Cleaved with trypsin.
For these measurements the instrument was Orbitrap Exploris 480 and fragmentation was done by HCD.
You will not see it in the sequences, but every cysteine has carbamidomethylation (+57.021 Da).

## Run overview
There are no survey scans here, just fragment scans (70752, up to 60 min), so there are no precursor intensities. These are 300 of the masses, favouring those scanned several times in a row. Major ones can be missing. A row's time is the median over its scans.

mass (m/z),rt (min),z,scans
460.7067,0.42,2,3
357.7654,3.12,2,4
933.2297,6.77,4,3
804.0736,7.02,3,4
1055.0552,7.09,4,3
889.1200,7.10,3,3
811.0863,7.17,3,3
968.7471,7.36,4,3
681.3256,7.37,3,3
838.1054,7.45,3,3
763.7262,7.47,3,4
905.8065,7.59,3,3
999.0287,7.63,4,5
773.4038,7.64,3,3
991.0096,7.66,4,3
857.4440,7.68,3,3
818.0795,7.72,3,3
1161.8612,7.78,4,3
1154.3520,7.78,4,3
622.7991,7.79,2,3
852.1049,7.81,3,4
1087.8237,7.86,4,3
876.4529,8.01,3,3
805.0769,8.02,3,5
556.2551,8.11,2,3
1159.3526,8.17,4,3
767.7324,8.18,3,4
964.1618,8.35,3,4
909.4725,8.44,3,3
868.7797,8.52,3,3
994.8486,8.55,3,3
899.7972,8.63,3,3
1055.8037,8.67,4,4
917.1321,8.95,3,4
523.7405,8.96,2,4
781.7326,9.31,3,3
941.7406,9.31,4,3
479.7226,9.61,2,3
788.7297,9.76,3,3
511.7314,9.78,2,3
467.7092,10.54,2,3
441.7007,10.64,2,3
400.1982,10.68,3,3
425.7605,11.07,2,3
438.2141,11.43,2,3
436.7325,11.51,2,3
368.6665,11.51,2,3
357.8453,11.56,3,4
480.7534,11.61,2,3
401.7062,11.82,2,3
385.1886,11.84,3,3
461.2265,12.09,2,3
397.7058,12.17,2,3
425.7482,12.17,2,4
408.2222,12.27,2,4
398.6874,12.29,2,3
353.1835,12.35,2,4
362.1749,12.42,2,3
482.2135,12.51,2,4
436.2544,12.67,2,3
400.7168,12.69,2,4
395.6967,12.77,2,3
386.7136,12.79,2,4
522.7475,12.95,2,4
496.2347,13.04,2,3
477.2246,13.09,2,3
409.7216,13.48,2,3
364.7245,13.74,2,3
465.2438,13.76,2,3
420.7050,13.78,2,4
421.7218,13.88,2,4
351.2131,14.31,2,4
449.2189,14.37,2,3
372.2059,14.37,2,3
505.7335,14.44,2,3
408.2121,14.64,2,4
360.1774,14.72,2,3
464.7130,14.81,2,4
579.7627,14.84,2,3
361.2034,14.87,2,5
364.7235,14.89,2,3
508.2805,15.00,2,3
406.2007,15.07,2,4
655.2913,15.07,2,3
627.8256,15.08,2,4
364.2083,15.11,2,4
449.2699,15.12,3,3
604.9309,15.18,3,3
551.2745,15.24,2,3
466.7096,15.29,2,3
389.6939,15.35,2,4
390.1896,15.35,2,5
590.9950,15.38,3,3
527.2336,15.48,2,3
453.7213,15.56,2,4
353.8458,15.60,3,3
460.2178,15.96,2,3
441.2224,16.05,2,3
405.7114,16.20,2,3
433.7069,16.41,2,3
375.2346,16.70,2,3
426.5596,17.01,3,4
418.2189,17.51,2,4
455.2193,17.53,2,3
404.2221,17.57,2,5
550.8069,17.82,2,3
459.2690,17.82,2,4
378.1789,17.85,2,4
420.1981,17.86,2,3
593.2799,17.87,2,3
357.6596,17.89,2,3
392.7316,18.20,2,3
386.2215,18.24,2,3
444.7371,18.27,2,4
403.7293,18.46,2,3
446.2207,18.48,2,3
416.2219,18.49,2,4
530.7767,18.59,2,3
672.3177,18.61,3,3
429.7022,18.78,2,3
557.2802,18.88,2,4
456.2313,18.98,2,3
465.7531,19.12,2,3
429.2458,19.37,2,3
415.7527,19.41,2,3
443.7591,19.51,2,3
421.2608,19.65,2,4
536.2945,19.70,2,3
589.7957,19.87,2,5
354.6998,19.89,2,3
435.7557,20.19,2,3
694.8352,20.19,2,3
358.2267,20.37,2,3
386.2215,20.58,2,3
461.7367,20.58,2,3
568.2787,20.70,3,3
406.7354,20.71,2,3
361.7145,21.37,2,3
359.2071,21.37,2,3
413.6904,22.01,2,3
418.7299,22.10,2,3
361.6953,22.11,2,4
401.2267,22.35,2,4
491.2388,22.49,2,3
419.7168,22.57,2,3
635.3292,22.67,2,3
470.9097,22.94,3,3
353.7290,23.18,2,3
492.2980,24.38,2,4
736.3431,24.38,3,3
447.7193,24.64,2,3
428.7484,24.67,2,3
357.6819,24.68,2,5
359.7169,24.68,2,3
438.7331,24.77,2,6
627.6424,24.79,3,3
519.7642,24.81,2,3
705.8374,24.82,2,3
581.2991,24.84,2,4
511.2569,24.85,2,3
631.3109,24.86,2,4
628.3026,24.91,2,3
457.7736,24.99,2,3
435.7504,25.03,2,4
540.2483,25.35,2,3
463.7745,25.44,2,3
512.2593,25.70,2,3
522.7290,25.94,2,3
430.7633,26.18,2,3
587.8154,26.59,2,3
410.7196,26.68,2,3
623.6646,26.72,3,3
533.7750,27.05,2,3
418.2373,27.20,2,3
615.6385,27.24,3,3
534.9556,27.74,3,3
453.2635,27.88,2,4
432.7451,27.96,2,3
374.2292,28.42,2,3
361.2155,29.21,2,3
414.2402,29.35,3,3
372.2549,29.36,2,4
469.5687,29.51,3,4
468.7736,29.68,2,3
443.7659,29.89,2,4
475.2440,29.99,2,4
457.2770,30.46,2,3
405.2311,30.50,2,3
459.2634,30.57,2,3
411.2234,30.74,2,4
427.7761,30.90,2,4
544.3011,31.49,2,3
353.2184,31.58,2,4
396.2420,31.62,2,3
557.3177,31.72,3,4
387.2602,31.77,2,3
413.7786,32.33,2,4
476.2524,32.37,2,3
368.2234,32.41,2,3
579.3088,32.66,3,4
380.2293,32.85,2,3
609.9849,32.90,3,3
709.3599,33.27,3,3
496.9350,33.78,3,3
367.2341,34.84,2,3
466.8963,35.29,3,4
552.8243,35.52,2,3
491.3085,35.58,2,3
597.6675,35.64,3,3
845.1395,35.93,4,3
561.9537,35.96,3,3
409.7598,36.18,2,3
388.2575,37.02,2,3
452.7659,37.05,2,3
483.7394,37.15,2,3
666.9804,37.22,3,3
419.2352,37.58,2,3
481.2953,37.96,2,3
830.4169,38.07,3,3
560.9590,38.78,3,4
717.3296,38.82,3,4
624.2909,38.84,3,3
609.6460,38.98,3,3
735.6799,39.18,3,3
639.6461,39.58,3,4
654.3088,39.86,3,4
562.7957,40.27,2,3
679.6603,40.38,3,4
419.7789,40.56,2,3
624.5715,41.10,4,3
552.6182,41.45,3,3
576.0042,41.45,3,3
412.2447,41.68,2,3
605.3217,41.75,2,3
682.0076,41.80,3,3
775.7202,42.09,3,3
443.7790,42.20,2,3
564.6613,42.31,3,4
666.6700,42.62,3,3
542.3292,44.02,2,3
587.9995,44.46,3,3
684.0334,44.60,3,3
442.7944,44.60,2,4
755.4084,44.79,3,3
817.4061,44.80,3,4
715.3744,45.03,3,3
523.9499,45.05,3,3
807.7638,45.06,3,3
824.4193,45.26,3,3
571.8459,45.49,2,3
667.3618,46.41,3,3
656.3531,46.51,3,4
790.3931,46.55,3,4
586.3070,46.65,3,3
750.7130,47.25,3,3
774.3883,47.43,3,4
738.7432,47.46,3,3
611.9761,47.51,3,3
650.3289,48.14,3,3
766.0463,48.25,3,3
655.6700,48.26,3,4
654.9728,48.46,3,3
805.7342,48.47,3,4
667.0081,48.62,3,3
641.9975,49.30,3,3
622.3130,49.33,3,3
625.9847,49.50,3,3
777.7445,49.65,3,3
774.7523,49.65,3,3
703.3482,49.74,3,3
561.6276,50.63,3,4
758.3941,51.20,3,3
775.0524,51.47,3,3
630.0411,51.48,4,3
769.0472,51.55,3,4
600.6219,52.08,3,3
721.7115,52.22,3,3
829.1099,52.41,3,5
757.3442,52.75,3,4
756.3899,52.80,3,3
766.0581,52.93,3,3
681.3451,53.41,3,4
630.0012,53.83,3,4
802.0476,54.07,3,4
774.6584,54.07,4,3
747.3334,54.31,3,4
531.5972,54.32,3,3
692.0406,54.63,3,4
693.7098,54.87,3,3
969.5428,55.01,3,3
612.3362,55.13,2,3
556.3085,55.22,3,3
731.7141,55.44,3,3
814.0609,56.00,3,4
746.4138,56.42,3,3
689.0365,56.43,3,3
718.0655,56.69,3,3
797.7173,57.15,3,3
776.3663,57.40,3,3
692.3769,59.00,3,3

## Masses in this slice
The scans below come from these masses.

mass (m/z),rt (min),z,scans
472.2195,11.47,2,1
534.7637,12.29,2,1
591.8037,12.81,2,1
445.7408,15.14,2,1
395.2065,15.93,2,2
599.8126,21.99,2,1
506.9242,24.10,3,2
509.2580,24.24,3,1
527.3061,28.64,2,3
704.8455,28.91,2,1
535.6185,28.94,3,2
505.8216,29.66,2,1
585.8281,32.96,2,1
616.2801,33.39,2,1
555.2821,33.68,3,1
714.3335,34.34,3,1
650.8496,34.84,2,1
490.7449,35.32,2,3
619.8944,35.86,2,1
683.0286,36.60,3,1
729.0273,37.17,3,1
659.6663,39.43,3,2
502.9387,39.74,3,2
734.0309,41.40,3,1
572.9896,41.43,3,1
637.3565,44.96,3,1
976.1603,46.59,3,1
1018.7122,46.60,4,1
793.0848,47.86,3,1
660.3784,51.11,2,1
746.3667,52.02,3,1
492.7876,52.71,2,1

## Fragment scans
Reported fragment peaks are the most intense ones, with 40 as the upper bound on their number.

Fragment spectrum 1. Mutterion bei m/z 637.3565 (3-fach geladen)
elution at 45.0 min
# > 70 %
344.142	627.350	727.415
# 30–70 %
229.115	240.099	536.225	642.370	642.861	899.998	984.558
Interpretation: LDDLGLWLTQKPGQVAR (90%)
Fragment matches: 229.115 [b2], 344.142 [b3], 627.350 [y6], 642.370 [y11++], 727.415 [y13++], 984.558 [y9]

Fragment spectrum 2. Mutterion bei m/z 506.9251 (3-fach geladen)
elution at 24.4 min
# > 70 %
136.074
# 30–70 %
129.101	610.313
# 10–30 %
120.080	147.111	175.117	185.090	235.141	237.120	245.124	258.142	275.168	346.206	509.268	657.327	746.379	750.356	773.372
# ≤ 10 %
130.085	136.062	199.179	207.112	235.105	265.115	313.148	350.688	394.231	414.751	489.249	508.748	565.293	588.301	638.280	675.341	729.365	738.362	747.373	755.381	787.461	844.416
Interpretation: KFPSAGSAYTYAQK (99%)
Fragment matches: 120.080 [imm F], 129.101 [y1-H2O], 130.085 [y1-NH3], 136.074 [imm Y], 147.111 [y1], 185.090 [int PS], 207.112 [int AY-CO], 235.105 [int AY], 237.120 [int YT-CO], 245.124 [int FP], 258.142 [y2-NH3], 265.115 [int YT], 275.168 [y2], 313.148 [int PSAG], 346.206 [y3], 509.268 [y4], 588.301 [b6], 610.313 [y5], 657.327 [b7-H2O], 675.341 [b7], 746.379 [b8], 773.372 [y6], 844.416 [y7]

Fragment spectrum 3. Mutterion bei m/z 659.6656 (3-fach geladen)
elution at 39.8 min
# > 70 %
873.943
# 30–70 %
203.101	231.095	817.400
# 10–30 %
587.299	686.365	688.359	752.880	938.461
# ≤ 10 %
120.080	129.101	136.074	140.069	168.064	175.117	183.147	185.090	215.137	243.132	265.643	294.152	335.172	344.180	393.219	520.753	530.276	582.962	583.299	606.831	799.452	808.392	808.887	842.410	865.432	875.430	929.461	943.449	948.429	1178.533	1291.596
Interpretation: not identified

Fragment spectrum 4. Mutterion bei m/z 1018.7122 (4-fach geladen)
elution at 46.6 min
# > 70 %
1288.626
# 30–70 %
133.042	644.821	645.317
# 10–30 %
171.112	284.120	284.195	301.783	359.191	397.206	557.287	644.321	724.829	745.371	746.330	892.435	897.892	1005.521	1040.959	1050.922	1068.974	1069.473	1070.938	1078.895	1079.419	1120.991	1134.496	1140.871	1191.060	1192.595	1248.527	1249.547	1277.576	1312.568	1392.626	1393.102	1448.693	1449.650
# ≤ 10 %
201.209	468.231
Interpretation: VAILSGGGSGHEPMHCGFVGEGMLDGACPGEIFTSPTPDK (90%)
Fragment matches: 133.042 [imm C(cam)], 171.112 [b2], 284.120 [int PGE], 284.195 [b3], 359.191 [y3], 397.206 [int PGEI], 557.287 [y5], 644.321 [y6], 644.821 [y12++], 645.317 [int PGEIFT], 724.829 [y13++], 745.371 [y7], 892.435 [y8], 897.892 [b18++], 1005.521 [y9], 1068.974 [b22++], 1069.473 [b22++ isotope], 1134.496 [b23++], 1191.060 [b24++], 1248.527 [b25++], 1288.626 [y12], 1312.568 [b27++], 1448.693 [y13]

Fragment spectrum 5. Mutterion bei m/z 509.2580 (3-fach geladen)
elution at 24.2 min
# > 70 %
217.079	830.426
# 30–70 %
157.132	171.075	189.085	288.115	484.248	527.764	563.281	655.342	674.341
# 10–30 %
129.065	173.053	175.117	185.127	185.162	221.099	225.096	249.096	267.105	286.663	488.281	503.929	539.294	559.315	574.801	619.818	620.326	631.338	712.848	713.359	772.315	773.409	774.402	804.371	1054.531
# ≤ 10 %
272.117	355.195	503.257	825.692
Interpretation: TDAIASHGVDAAIER (99%)
Fragment matches: 157.132 [int AI-CO], 175.117 [y1], 185.127 [int AI], 189.085 [a2], 217.079 [b2], 225.096 [int SH], 288.115 [b3], 484.248 [y9++], 488.281 [y4], 503.257 [parent-H2O+++], 527.764 [y10++], 559.315 [y5], 563.281 [y11++], 619.818 [y12++], 620.326 [y12++ isotope], 655.342 [y13++], 674.341 [y6], 712.848 [y14++], 773.409 [y7], 830.426 [y8], 1054.531 [y10]

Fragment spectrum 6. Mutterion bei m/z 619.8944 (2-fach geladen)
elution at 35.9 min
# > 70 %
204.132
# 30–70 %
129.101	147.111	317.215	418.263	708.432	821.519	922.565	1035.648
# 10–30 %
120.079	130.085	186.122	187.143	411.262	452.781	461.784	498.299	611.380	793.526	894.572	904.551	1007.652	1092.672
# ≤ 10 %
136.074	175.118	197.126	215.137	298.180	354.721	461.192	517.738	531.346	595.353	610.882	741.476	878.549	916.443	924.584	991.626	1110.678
Interpretation: RVIEPLITLGK (99%)
Fragment matches: 129.101 [y1-H2O], 130.085 [y1-NH3], 147.111 [y1], 186.122 [y2-H2O], 187.143 [int IT-CO], 197.126 [int IT-H2O], 204.132 [y2], 215.137 [int IT], 298.180 [b5++], 317.215 [y3], 354.721 [b6++], 411.262 [b7++], 418.263 [y4], 452.781 [b8-H2O++], 461.784 [b8++], 498.299 [b4], 531.346 [y5], 595.353 [b5], 610.882 [parent-H2O++], 611.380 [parent-NH3++], 708.432 [b6], 741.476 [y7], 793.526 [a7], 821.519 [b7], 894.572 [a8], 904.551 [b8-H2O], 922.565 [b8], 1007.652 [a9], 1035.648 [b9], 1092.672 [b10]

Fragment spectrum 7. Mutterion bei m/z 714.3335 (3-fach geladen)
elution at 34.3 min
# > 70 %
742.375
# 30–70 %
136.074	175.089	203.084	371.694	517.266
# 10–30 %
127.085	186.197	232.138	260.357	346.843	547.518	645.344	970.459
Interpretation: AMVYSGHQFGGYTPQLGDGR (60%)
Fragment matches: 136.074 [imm Y], 175.089 [a2], 203.084 [b2], 232.138 [y2], 371.694 [y7++], 517.266 [y5], 742.375 [y7]

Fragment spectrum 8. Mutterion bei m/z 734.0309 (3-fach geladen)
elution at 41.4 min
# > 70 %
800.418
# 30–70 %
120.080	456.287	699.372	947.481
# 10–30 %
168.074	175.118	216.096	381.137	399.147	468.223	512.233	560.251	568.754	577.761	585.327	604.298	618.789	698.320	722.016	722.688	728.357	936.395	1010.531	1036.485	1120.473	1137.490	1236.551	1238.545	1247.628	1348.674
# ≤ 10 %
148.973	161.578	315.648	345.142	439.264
Interpretation: QGETLWHTSNVFTNEPALR (99%)
Fragment matches: 120.080 [imm F], 168.074 [b2-H2O], 175.118 [y1], 216.096 [int TN], 399.147 [b4-NH3], 439.264 [y4-NH3], 456.287 [y4], 468.223 [b8-H2O++], 512.233 [b5-NH3], 568.754 [b10-H2O++], 577.761 [b10++], 585.327 [y5], 618.789 [b11-NH3++], 698.320 [b6-NH3], 699.372 [y6], 728.357 [parent-NH3+++], 800.418 [y7], 947.481 [y8], 1137.490 [b10-NH3], 1236.551 [b11-NH3], 1247.628 [y11], 1348.674 [y12]

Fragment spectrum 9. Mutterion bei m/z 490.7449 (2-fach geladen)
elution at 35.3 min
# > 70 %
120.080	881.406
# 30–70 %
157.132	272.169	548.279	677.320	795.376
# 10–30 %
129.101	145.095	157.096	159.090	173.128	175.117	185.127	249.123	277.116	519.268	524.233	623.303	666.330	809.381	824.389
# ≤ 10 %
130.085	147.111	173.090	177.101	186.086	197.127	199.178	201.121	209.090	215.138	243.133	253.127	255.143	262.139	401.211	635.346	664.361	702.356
Interpretation: VGFEFEPR (99%)
Fragment matches: 120.080 [imm F], 129.101 [a2], 157.096 [b2], 175.117 [y1], 249.123 [int FE-CO], 255.143 [y2-NH3], 272.169 [y2], 277.116 [int FE], 401.211 [y3], 548.279 [y4], 677.320 [y5], 824.389 [y6], 881.406 [y7]

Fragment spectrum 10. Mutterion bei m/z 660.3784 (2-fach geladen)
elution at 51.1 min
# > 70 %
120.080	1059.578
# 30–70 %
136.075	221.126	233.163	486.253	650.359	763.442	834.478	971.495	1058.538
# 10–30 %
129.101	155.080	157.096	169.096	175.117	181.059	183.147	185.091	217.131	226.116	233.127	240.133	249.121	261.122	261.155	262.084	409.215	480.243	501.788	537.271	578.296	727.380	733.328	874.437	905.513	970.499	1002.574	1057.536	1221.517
Interpretation: FLGPAALLQAYR (99%)
Fragment matches: 120.080 [imm F], 136.075 [imm Y], 155.080 [int GP], 169.096 [int PA], 175.117 [y1], 226.116 [int GPA], 233.163 [a2], 240.133 [int PAA], 261.155 [b2], 409.215 [y3], 501.788 [y9++], 537.271 [y4], 650.359 [y5], 763.442 [y6], 834.478 [y7], 905.513 [y8], 1002.574 [y9], 1059.578 [y10]

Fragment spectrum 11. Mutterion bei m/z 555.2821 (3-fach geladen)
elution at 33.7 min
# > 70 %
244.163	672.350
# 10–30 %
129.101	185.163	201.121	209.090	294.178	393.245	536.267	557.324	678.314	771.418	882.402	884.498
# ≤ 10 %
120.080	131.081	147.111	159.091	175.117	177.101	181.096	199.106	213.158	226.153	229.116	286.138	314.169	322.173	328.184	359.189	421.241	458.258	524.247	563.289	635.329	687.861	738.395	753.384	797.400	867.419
Interpretation: ASMDELKDAAESLKR (60%)
Fragment matches: 131.081 [a2], 175.117 [y1], 557.324 [y10-NH3++], 687.861 [y12++], 753.384 [y13++]

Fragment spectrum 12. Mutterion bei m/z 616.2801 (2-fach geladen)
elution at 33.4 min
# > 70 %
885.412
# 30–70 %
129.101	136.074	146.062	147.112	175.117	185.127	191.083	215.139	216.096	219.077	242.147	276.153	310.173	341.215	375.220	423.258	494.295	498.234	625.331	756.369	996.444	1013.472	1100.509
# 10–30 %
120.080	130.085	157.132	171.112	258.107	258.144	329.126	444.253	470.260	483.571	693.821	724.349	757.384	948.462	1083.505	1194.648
Interpretation: MSQEMMALYK (99%)
Fragment matches: 129.101 [y1-H2O], 130.085 [y1-NH3], 136.074 [imm Y], 147.112 [y1], 157.132 [int AL-CO], 185.127 [int AL], 191.083 [a2], 216.096 [int SQ], 219.077 [b2], 258.107 [int QE], 310.173 [y2], 329.126 [b3-H2O], 423.258 [y3], 494.295 [y4], 498.234 [y8-H2O++], 625.331 [y5], 756.369 [y6], 885.412 [y7], 996.444 [y8-NH3], 1013.472 [y8], 1100.509 [y9]

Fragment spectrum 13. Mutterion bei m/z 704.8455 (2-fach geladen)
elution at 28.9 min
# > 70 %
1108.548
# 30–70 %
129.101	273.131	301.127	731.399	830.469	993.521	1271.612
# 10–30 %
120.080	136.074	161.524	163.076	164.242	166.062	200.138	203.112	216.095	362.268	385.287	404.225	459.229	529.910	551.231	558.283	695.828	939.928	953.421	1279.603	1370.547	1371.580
Interpretation: HYDYVIVDTAGR (99%)
Fragment matches: 136.074 [imm Y], 273.131 [a2], 301.127 [b2], 404.225 [y4], 695.828 [parent-H2O++], 731.399 [y7], 830.469 [y8], 993.521 [y9], 1108.548 [y10], 1271.612 [y11]

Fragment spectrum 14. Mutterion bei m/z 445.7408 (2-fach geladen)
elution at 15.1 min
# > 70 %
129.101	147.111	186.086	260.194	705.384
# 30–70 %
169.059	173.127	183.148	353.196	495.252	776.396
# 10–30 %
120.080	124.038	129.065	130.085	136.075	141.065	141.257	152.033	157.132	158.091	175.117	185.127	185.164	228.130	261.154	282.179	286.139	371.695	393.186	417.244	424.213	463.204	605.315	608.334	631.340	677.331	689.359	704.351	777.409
Interpretation: GQPLAYNK (99%)
Fragment matches: 129.101 [y1-H2O], 130.085 [y1-NH3], 136.075 [imm Y], 147.111 [y1], 157.132 [int LA-CO], 158.091 [a2], 169.059 [b2-NH3], 185.127 [int LA], 186.086 [b2], 261.154 [y2], 282.179 [int PLA], 353.196 [y6++], 424.213 [y3], 495.252 [y4], 608.334 [y5], 705.384 [y6]

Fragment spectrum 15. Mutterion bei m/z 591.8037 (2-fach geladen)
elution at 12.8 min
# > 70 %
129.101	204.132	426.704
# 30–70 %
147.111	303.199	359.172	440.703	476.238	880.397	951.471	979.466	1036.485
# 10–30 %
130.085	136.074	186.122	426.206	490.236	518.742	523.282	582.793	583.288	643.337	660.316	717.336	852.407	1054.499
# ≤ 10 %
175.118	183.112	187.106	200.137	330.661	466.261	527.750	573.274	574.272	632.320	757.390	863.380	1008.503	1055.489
Interpretation: [Gln->pyro-Glu]-QTGRPHGYVGK (99%)
Fragment matches: 129.101 [y1-H2O], 130.085 [y1-NH3], 136.074 [imm Y], 147.111 [y1], 186.122 [y2-H2O], 187.106 [y2-NH3], 204.132 [y2], 303.199 [y3], 330.661 [b6++], 359.172 [b7++], 426.206 [b4], 440.703 [b8++], 466.261 [y4], 490.236 [b9++], 518.742 [b10++], 523.282 [y5], 582.793 [parent-H2O++], 583.288 [parent-NH3++], 632.320 [a6], 660.316 [b6], 717.336 [b7], 757.390 [y7], 852.407 [a8], 880.397 [b8], 951.471 [a9], 979.466 [b9], 1036.485 [b10]

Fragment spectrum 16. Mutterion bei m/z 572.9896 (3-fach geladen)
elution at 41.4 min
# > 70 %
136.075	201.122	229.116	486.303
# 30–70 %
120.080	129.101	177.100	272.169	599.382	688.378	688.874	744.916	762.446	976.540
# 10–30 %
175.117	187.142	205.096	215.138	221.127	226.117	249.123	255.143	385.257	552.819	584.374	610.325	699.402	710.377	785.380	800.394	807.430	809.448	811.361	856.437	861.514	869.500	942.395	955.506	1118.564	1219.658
Interpretation: VELGVDKDVYLTIPR (99%)
Fragment matches: 136.075 [imm Y], 175.117 [y1], 187.142 [int LT-CO], 201.122 [a2], 215.138 [int LT], 229.116 [b2], 255.143 [y2-NH3], 272.169 [y2], 385.257 [y3], 486.303 [y4], 552.819 [y9++], 599.382 [y5], 688.378 [y12++], 688.874 [y12++ isotope], 744.916 [y13++], 762.446 [y6], 809.448 [y14++], 856.437 [b8], 861.514 [y7], 955.506 [b9], 976.540 [y8], 1118.564 [b10], 1219.658 [y10]

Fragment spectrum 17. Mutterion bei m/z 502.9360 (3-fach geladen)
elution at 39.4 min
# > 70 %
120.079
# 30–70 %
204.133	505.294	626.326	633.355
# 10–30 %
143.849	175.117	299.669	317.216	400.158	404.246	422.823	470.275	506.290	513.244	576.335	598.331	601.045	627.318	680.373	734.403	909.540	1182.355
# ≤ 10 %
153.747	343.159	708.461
Interpretation: FDHLLFTGATSIGK (99%)
Fragment matches: 120.079 [imm F], 204.133 [y2], 317.216 [y3], 400.158 [b3], 404.246 [y4], 505.294 [y5], 513.244 [b4], 576.335 [y6], 598.331 [a5], 626.326 [b5], 633.355 [y7], 680.373 [y13++], 734.403 [y8]

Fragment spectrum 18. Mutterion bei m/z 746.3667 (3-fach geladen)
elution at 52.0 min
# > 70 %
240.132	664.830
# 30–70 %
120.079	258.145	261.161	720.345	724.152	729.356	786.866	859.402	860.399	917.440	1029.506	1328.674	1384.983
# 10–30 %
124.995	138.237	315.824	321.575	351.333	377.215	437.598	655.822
Interpretation: GSLFLFDEPTTGLHFDDVAR (90%)
Fragment matches: 120.079 [imm F], 240.132 [b3-H2O], 258.145 [b3], 261.161 [int LF], 655.822 [y12-H2O++], 664.830 [y12++], 720.345 [y13-H2O++], 729.356 [y13++], 786.866 [y14++], 859.402 [y7], 860.399 [y15++], 1029.506 [y9]

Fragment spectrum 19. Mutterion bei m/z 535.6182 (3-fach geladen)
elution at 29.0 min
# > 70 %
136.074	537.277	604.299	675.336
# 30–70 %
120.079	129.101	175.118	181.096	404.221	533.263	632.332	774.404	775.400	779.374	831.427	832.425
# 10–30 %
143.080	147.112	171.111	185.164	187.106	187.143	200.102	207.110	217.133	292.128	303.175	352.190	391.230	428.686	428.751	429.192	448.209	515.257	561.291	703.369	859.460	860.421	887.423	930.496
Interpretation: KSTPFAAQVAAETAGR (99%)
Fragment matches: 120.079 [imm F], 143.080 [int AA], 171.111 [int VA], 175.118 [y1], 200.102 [int AQ], 303.175 [y3], 352.190 [b7++], 404.221 [y4], 515.257 [y5-H2O], 533.263 [y5], 604.299 [y6], 632.332 [b6], 675.336 [y7], 703.369 [b7], 774.404 [y8], 831.427 [b8], 832.425 [b8 isotope], 930.496 [b9]

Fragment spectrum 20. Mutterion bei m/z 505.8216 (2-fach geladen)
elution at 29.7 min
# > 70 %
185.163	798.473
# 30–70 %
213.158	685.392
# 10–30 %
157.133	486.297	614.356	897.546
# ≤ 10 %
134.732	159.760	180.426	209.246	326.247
Interpretation: IVLAQTPIR (99%)
Fragment matches: 185.163 [a2], 213.158 [b2], 486.297 [y4], 614.356 [y5], 685.392 [y6], 798.473 [y7], 897.546 [y8]

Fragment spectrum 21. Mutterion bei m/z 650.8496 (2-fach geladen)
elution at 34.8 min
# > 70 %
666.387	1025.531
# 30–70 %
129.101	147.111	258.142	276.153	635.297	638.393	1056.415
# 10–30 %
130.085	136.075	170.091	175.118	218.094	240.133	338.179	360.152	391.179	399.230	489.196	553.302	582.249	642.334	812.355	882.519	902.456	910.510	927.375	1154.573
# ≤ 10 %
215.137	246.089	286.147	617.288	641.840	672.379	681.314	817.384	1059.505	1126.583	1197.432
Interpretation: RELPGLPFDEK (99%)
Fragment matches: 129.101 [y1-H2O], 130.085 [y1-NH3], 147.111 [y1], 258.142 [y2-H2O], 276.153 [y2], 286.147 [b2], 360.152 [int PFD], 391.179 [y3], 399.230 [b3], 489.196 [int PFDE], 553.302 [b5], 617.288 [y5-H2O], 635.297 [y5], 638.393 [a6], 641.840 [parent-H2O++], 642.334 [parent-NH3++], 666.387 [b6], 902.456 [y8], 910.510 [b8], 1025.531 [b9], 1126.583 [a10], 1154.573 [b10]

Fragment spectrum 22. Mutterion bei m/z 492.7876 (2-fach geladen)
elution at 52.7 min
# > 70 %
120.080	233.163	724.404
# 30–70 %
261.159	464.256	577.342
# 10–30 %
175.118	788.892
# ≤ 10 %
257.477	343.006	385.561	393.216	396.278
Interpretation: FLFIAAFR (98%)
Fragment matches: 120.080 [imm F], 175.118 [y1], 233.163 [a2], 261.159 [b2], 393.216 [y3], 464.256 [y4], 577.342 [y5], 724.404 [y6]

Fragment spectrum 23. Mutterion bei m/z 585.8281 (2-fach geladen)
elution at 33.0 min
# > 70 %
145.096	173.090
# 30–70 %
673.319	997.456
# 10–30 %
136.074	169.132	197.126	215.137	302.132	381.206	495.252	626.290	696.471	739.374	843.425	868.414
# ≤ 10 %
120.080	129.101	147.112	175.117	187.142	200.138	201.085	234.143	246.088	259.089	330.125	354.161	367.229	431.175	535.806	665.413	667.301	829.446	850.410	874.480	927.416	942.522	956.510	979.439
Interpretation: ITIGLPAENSR (90%)
Fragment matches: 175.117 [y1], 187.142 [a2], 197.126 [b2-H2O], 215.137 [b2], 367.229 [b4-H2O], 673.319 [y6], 843.425 [y8], 956.510 [y9]

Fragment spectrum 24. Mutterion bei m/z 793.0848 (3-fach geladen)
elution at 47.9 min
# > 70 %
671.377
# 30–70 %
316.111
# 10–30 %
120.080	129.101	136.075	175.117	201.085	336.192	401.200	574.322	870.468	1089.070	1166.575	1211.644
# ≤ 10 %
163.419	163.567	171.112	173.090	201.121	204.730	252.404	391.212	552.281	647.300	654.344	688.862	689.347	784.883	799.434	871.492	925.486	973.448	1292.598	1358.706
Interpretation: AEDIVSPGHIFPLMAQPGGTLAR (99%)
Fragment matches: 120.080 [imm F], 173.090 [a2], 175.117 [y1], 201.085 [b2], 316.111 [b3], 336.192 [y7++], 391.212 [y8-H2O++], 574.322 [y6], 671.377 [y7], 688.862 [b13++], 799.434 [y8], 870.468 [y9], 925.486 [y18++], 1089.070 [y21++], 1166.575 [b11], 1211.644 [y12], 1358.706 [y13]

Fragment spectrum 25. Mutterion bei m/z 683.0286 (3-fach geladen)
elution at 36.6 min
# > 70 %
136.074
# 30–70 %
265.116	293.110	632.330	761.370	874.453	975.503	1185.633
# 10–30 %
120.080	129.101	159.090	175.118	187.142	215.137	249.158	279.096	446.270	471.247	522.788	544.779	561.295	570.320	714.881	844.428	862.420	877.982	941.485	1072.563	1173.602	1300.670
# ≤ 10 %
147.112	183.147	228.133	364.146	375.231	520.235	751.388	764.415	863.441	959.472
Interpretation: YEAGVVKDPITIEADATVR (99%)
Fragment matches: 136.074 [imm Y], 175.118 [y1], 187.142 [int IT-CO], 215.137 [int IT], 228.133 [int AGV], 265.116 [a2], 293.110 [b2], 364.146 [b3], 375.231 [y3], 446.270 [y4], 520.235 [b5], 561.295 [y5], 632.330 [y6], 714.881 [y13++], 761.370 [y7], 764.415 [y14++], 862.420 [b8], 874.453 [y8], 877.982 [y17++], 959.472 [b9], 975.503 [y9], 1072.563 [b10], 1173.602 [b11], 1185.633 [y11], 1300.670 [y12]

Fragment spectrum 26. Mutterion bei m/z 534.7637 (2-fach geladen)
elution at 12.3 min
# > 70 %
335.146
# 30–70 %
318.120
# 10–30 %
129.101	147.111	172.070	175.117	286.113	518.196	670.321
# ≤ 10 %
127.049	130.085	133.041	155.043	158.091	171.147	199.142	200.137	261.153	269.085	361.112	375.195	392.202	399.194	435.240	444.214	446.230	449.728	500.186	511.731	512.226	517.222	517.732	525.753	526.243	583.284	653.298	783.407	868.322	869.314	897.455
Interpretation: GNNISHANNK (99%)
Fragment matches: 129.101 [y1-H2O], 130.085 [y1-NH3], 147.111 [y1], 155.043 [b2-NH3], 172.070 [b2], 261.153 [y2], 269.085 [b3-NH3], 286.113 [b3], 375.195 [y3], 392.202 [y7++], 399.194 [b4], 446.230 [y4], 525.753 [parent-H2O++], 526.243 [parent-NH3++], 583.284 [y5], 653.298 [y6-NH3], 670.321 [y6], 783.407 [y7], 897.455 [y8]

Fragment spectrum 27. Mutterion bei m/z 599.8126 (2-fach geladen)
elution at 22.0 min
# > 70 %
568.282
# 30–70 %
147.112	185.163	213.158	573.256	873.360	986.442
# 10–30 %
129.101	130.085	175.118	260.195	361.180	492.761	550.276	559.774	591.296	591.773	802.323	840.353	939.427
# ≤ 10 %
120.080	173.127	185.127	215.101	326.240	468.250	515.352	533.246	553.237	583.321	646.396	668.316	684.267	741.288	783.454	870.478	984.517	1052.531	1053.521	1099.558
Interpretation: VDNSHMGVVLK (90%)
Fragment matches: 129.101 [y1-H2O], 130.085 [y1-NH3], 147.112 [y1], 215.101 [b2], 260.195 [y2], 492.761 [y9++], 515.352 [y5], 550.276 [y10++], 553.237 [b5], 591.296 [parent-NH3++], 646.396 [y6], 684.267 [b6], 741.288 [b7], 783.454 [y7], 840.353 [b8], 870.478 [y8], 939.427 [b9], 984.517 [y9], 1052.531 [b10], 1099.558 [y10]

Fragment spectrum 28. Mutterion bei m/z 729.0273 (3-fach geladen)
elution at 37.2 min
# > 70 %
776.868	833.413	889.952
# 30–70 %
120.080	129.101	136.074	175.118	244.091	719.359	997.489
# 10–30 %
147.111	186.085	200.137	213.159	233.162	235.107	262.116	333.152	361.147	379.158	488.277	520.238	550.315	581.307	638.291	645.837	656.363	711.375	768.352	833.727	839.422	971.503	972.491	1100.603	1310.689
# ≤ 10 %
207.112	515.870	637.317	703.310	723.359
Interpretation: GDAYLIDFEGEPARPLHER (99%)
Fragment matches: 120.080 [imm F], 136.074 [imm Y], 175.118 [y1], 207.112 [int AY-CO], 235.107 [int AY], 244.091 [b3], 488.277 [y8++], 520.238 [b5], 581.307 [y10++], 637.317 [y11-NH3++], 645.837 [y11++], 719.359 [y12++], 723.359 [parent-NH3+++], 768.352 [y13-NH3++], 776.868 [y13++], 833.413 [y14++], 889.952 [y15++], 971.503 [y16++]

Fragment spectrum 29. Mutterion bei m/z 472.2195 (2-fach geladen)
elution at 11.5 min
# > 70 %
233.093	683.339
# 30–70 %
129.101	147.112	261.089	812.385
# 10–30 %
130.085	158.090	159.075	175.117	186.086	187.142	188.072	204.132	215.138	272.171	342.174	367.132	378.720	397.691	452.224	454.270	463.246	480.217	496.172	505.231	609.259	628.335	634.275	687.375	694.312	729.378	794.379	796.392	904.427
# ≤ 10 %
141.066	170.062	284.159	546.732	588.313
Interpretation: MEGGDHIGK (99%)
Fragment matches: 129.101 [y1-H2O], 130.085 [y1-NH3], 147.112 [y1], 204.132 [y2], 233.093 [a2], 261.089 [b2], 342.174 [y7++], 367.132 [int GGDH], 397.691 [y8-H2O++], 454.270 [y4], 683.339 [y7], 794.379 [y8-H2O], 812.385 [y8]

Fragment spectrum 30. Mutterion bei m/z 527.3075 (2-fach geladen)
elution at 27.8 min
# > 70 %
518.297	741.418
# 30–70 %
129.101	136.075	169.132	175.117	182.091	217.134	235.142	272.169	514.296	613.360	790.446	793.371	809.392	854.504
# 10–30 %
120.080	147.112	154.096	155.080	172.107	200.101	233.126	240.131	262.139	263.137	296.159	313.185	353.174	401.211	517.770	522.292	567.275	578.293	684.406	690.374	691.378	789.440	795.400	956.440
Interpretation: QALGAVIEPR (99%)
Fragment matches: 172.107 [a2], 175.117 [y1], 182.091 [b2-H2O], 200.101 [b2], 272.169 [y2], 296.159 [b3-NH3], 313.185 [b3], 353.174 [b4-NH3], 401.211 [y3], 514.296 [y4], 518.297 [parent-H2O++], 613.360 [y5], 684.406 [y6], 741.418 [y7], 854.504 [y8]

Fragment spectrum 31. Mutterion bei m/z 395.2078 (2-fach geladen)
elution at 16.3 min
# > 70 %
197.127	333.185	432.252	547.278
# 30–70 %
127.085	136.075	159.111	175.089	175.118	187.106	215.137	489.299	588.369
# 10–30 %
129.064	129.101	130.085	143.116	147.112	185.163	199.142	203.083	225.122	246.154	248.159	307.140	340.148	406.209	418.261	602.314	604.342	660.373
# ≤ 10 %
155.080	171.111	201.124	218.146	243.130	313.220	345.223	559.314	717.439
Interpretation: ELDVSAR (99%)
Fragment matches: 175.118 [y1], 215.137 [a2], 225.122 [b2-H2O], 243.130 [b2], 246.154 [y2], 333.185 [y3], 340.148 [b3-H2O], 432.252 [y4], 547.278 [y5]

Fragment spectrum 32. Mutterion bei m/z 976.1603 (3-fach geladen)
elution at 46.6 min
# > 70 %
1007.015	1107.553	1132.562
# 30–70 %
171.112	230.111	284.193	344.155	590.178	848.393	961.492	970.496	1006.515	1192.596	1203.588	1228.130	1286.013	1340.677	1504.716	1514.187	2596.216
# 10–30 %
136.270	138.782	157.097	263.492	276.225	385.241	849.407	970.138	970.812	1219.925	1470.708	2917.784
Interpretation: QSQQAGIAMPQVAIYHAPDINAFATGAR (90%)
Fragment matches: 171.112 [int GI], 230.111 [int ATG], 284.193 [int VAI], 344.155 [b3], 970.138 [parent-H2O+++], 970.496 [parent-NH3+++], 1006.515 [y19++], 1007.015 [y19++ isotope], 1107.553 [y21++], 1132.562 [y11], 1192.596 [y23++], 1203.588 [y12], 1228.130 [y24++], 1340.677 [y13]

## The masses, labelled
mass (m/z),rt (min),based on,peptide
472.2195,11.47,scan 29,MEGGDHIGK
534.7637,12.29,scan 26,GNNISHANNK
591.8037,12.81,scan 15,[Gln->pyro-Glu]-QTGRPHGYVGK
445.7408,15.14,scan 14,GQPLAYNK
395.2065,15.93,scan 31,ELDVSAR
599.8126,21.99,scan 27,VDNSHMGVVLK
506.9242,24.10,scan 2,KFPSAGSAYTYAQK
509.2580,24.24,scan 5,TDAIASHGVDAAIER
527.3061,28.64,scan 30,QALGAVIEPR
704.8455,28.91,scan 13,HYDYVIVDTAGR
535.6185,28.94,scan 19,KSTPFAAQVAAETAGR
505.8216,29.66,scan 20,IVLAQTPIR
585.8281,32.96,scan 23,ITIGLPAENSR
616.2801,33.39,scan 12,MSQEMMALYK
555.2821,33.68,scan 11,ASMDELKDAAESLKR (uncertain)
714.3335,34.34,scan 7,AMVYSGHQFGGYTPQLGDGR (uncertain)
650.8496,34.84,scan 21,RELPGLPFDEK
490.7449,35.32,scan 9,VGFEFEPR
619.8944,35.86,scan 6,RVIEPLITLGK
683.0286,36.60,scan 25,YEAGVVKDPITIEADATVR
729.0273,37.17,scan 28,GDAYLIDFEGEPARPLHER
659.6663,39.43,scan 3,no label
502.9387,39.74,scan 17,FDHLLFTGATSIGK
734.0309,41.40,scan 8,QGETLWHTSNVFTNEPALR
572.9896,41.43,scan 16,VELGVDKDVYLTIPR
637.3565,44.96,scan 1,LDDLGLWLTQKPGQVAR
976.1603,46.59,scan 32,QSQQAGIAMPQVAIYHAPDINAFATGAR
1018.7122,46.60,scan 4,VAILSGGGSGHEPMHCGFVGEGMLDGACPGEIFTSPTPDK
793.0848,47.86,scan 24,AEDIVSPGHIFPLMAQPGGTLAR
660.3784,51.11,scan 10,FLGPAALLQAYR
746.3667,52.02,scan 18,GSLFLFDEPTTGLHFDDVAR
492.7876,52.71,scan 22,FLFIAAFR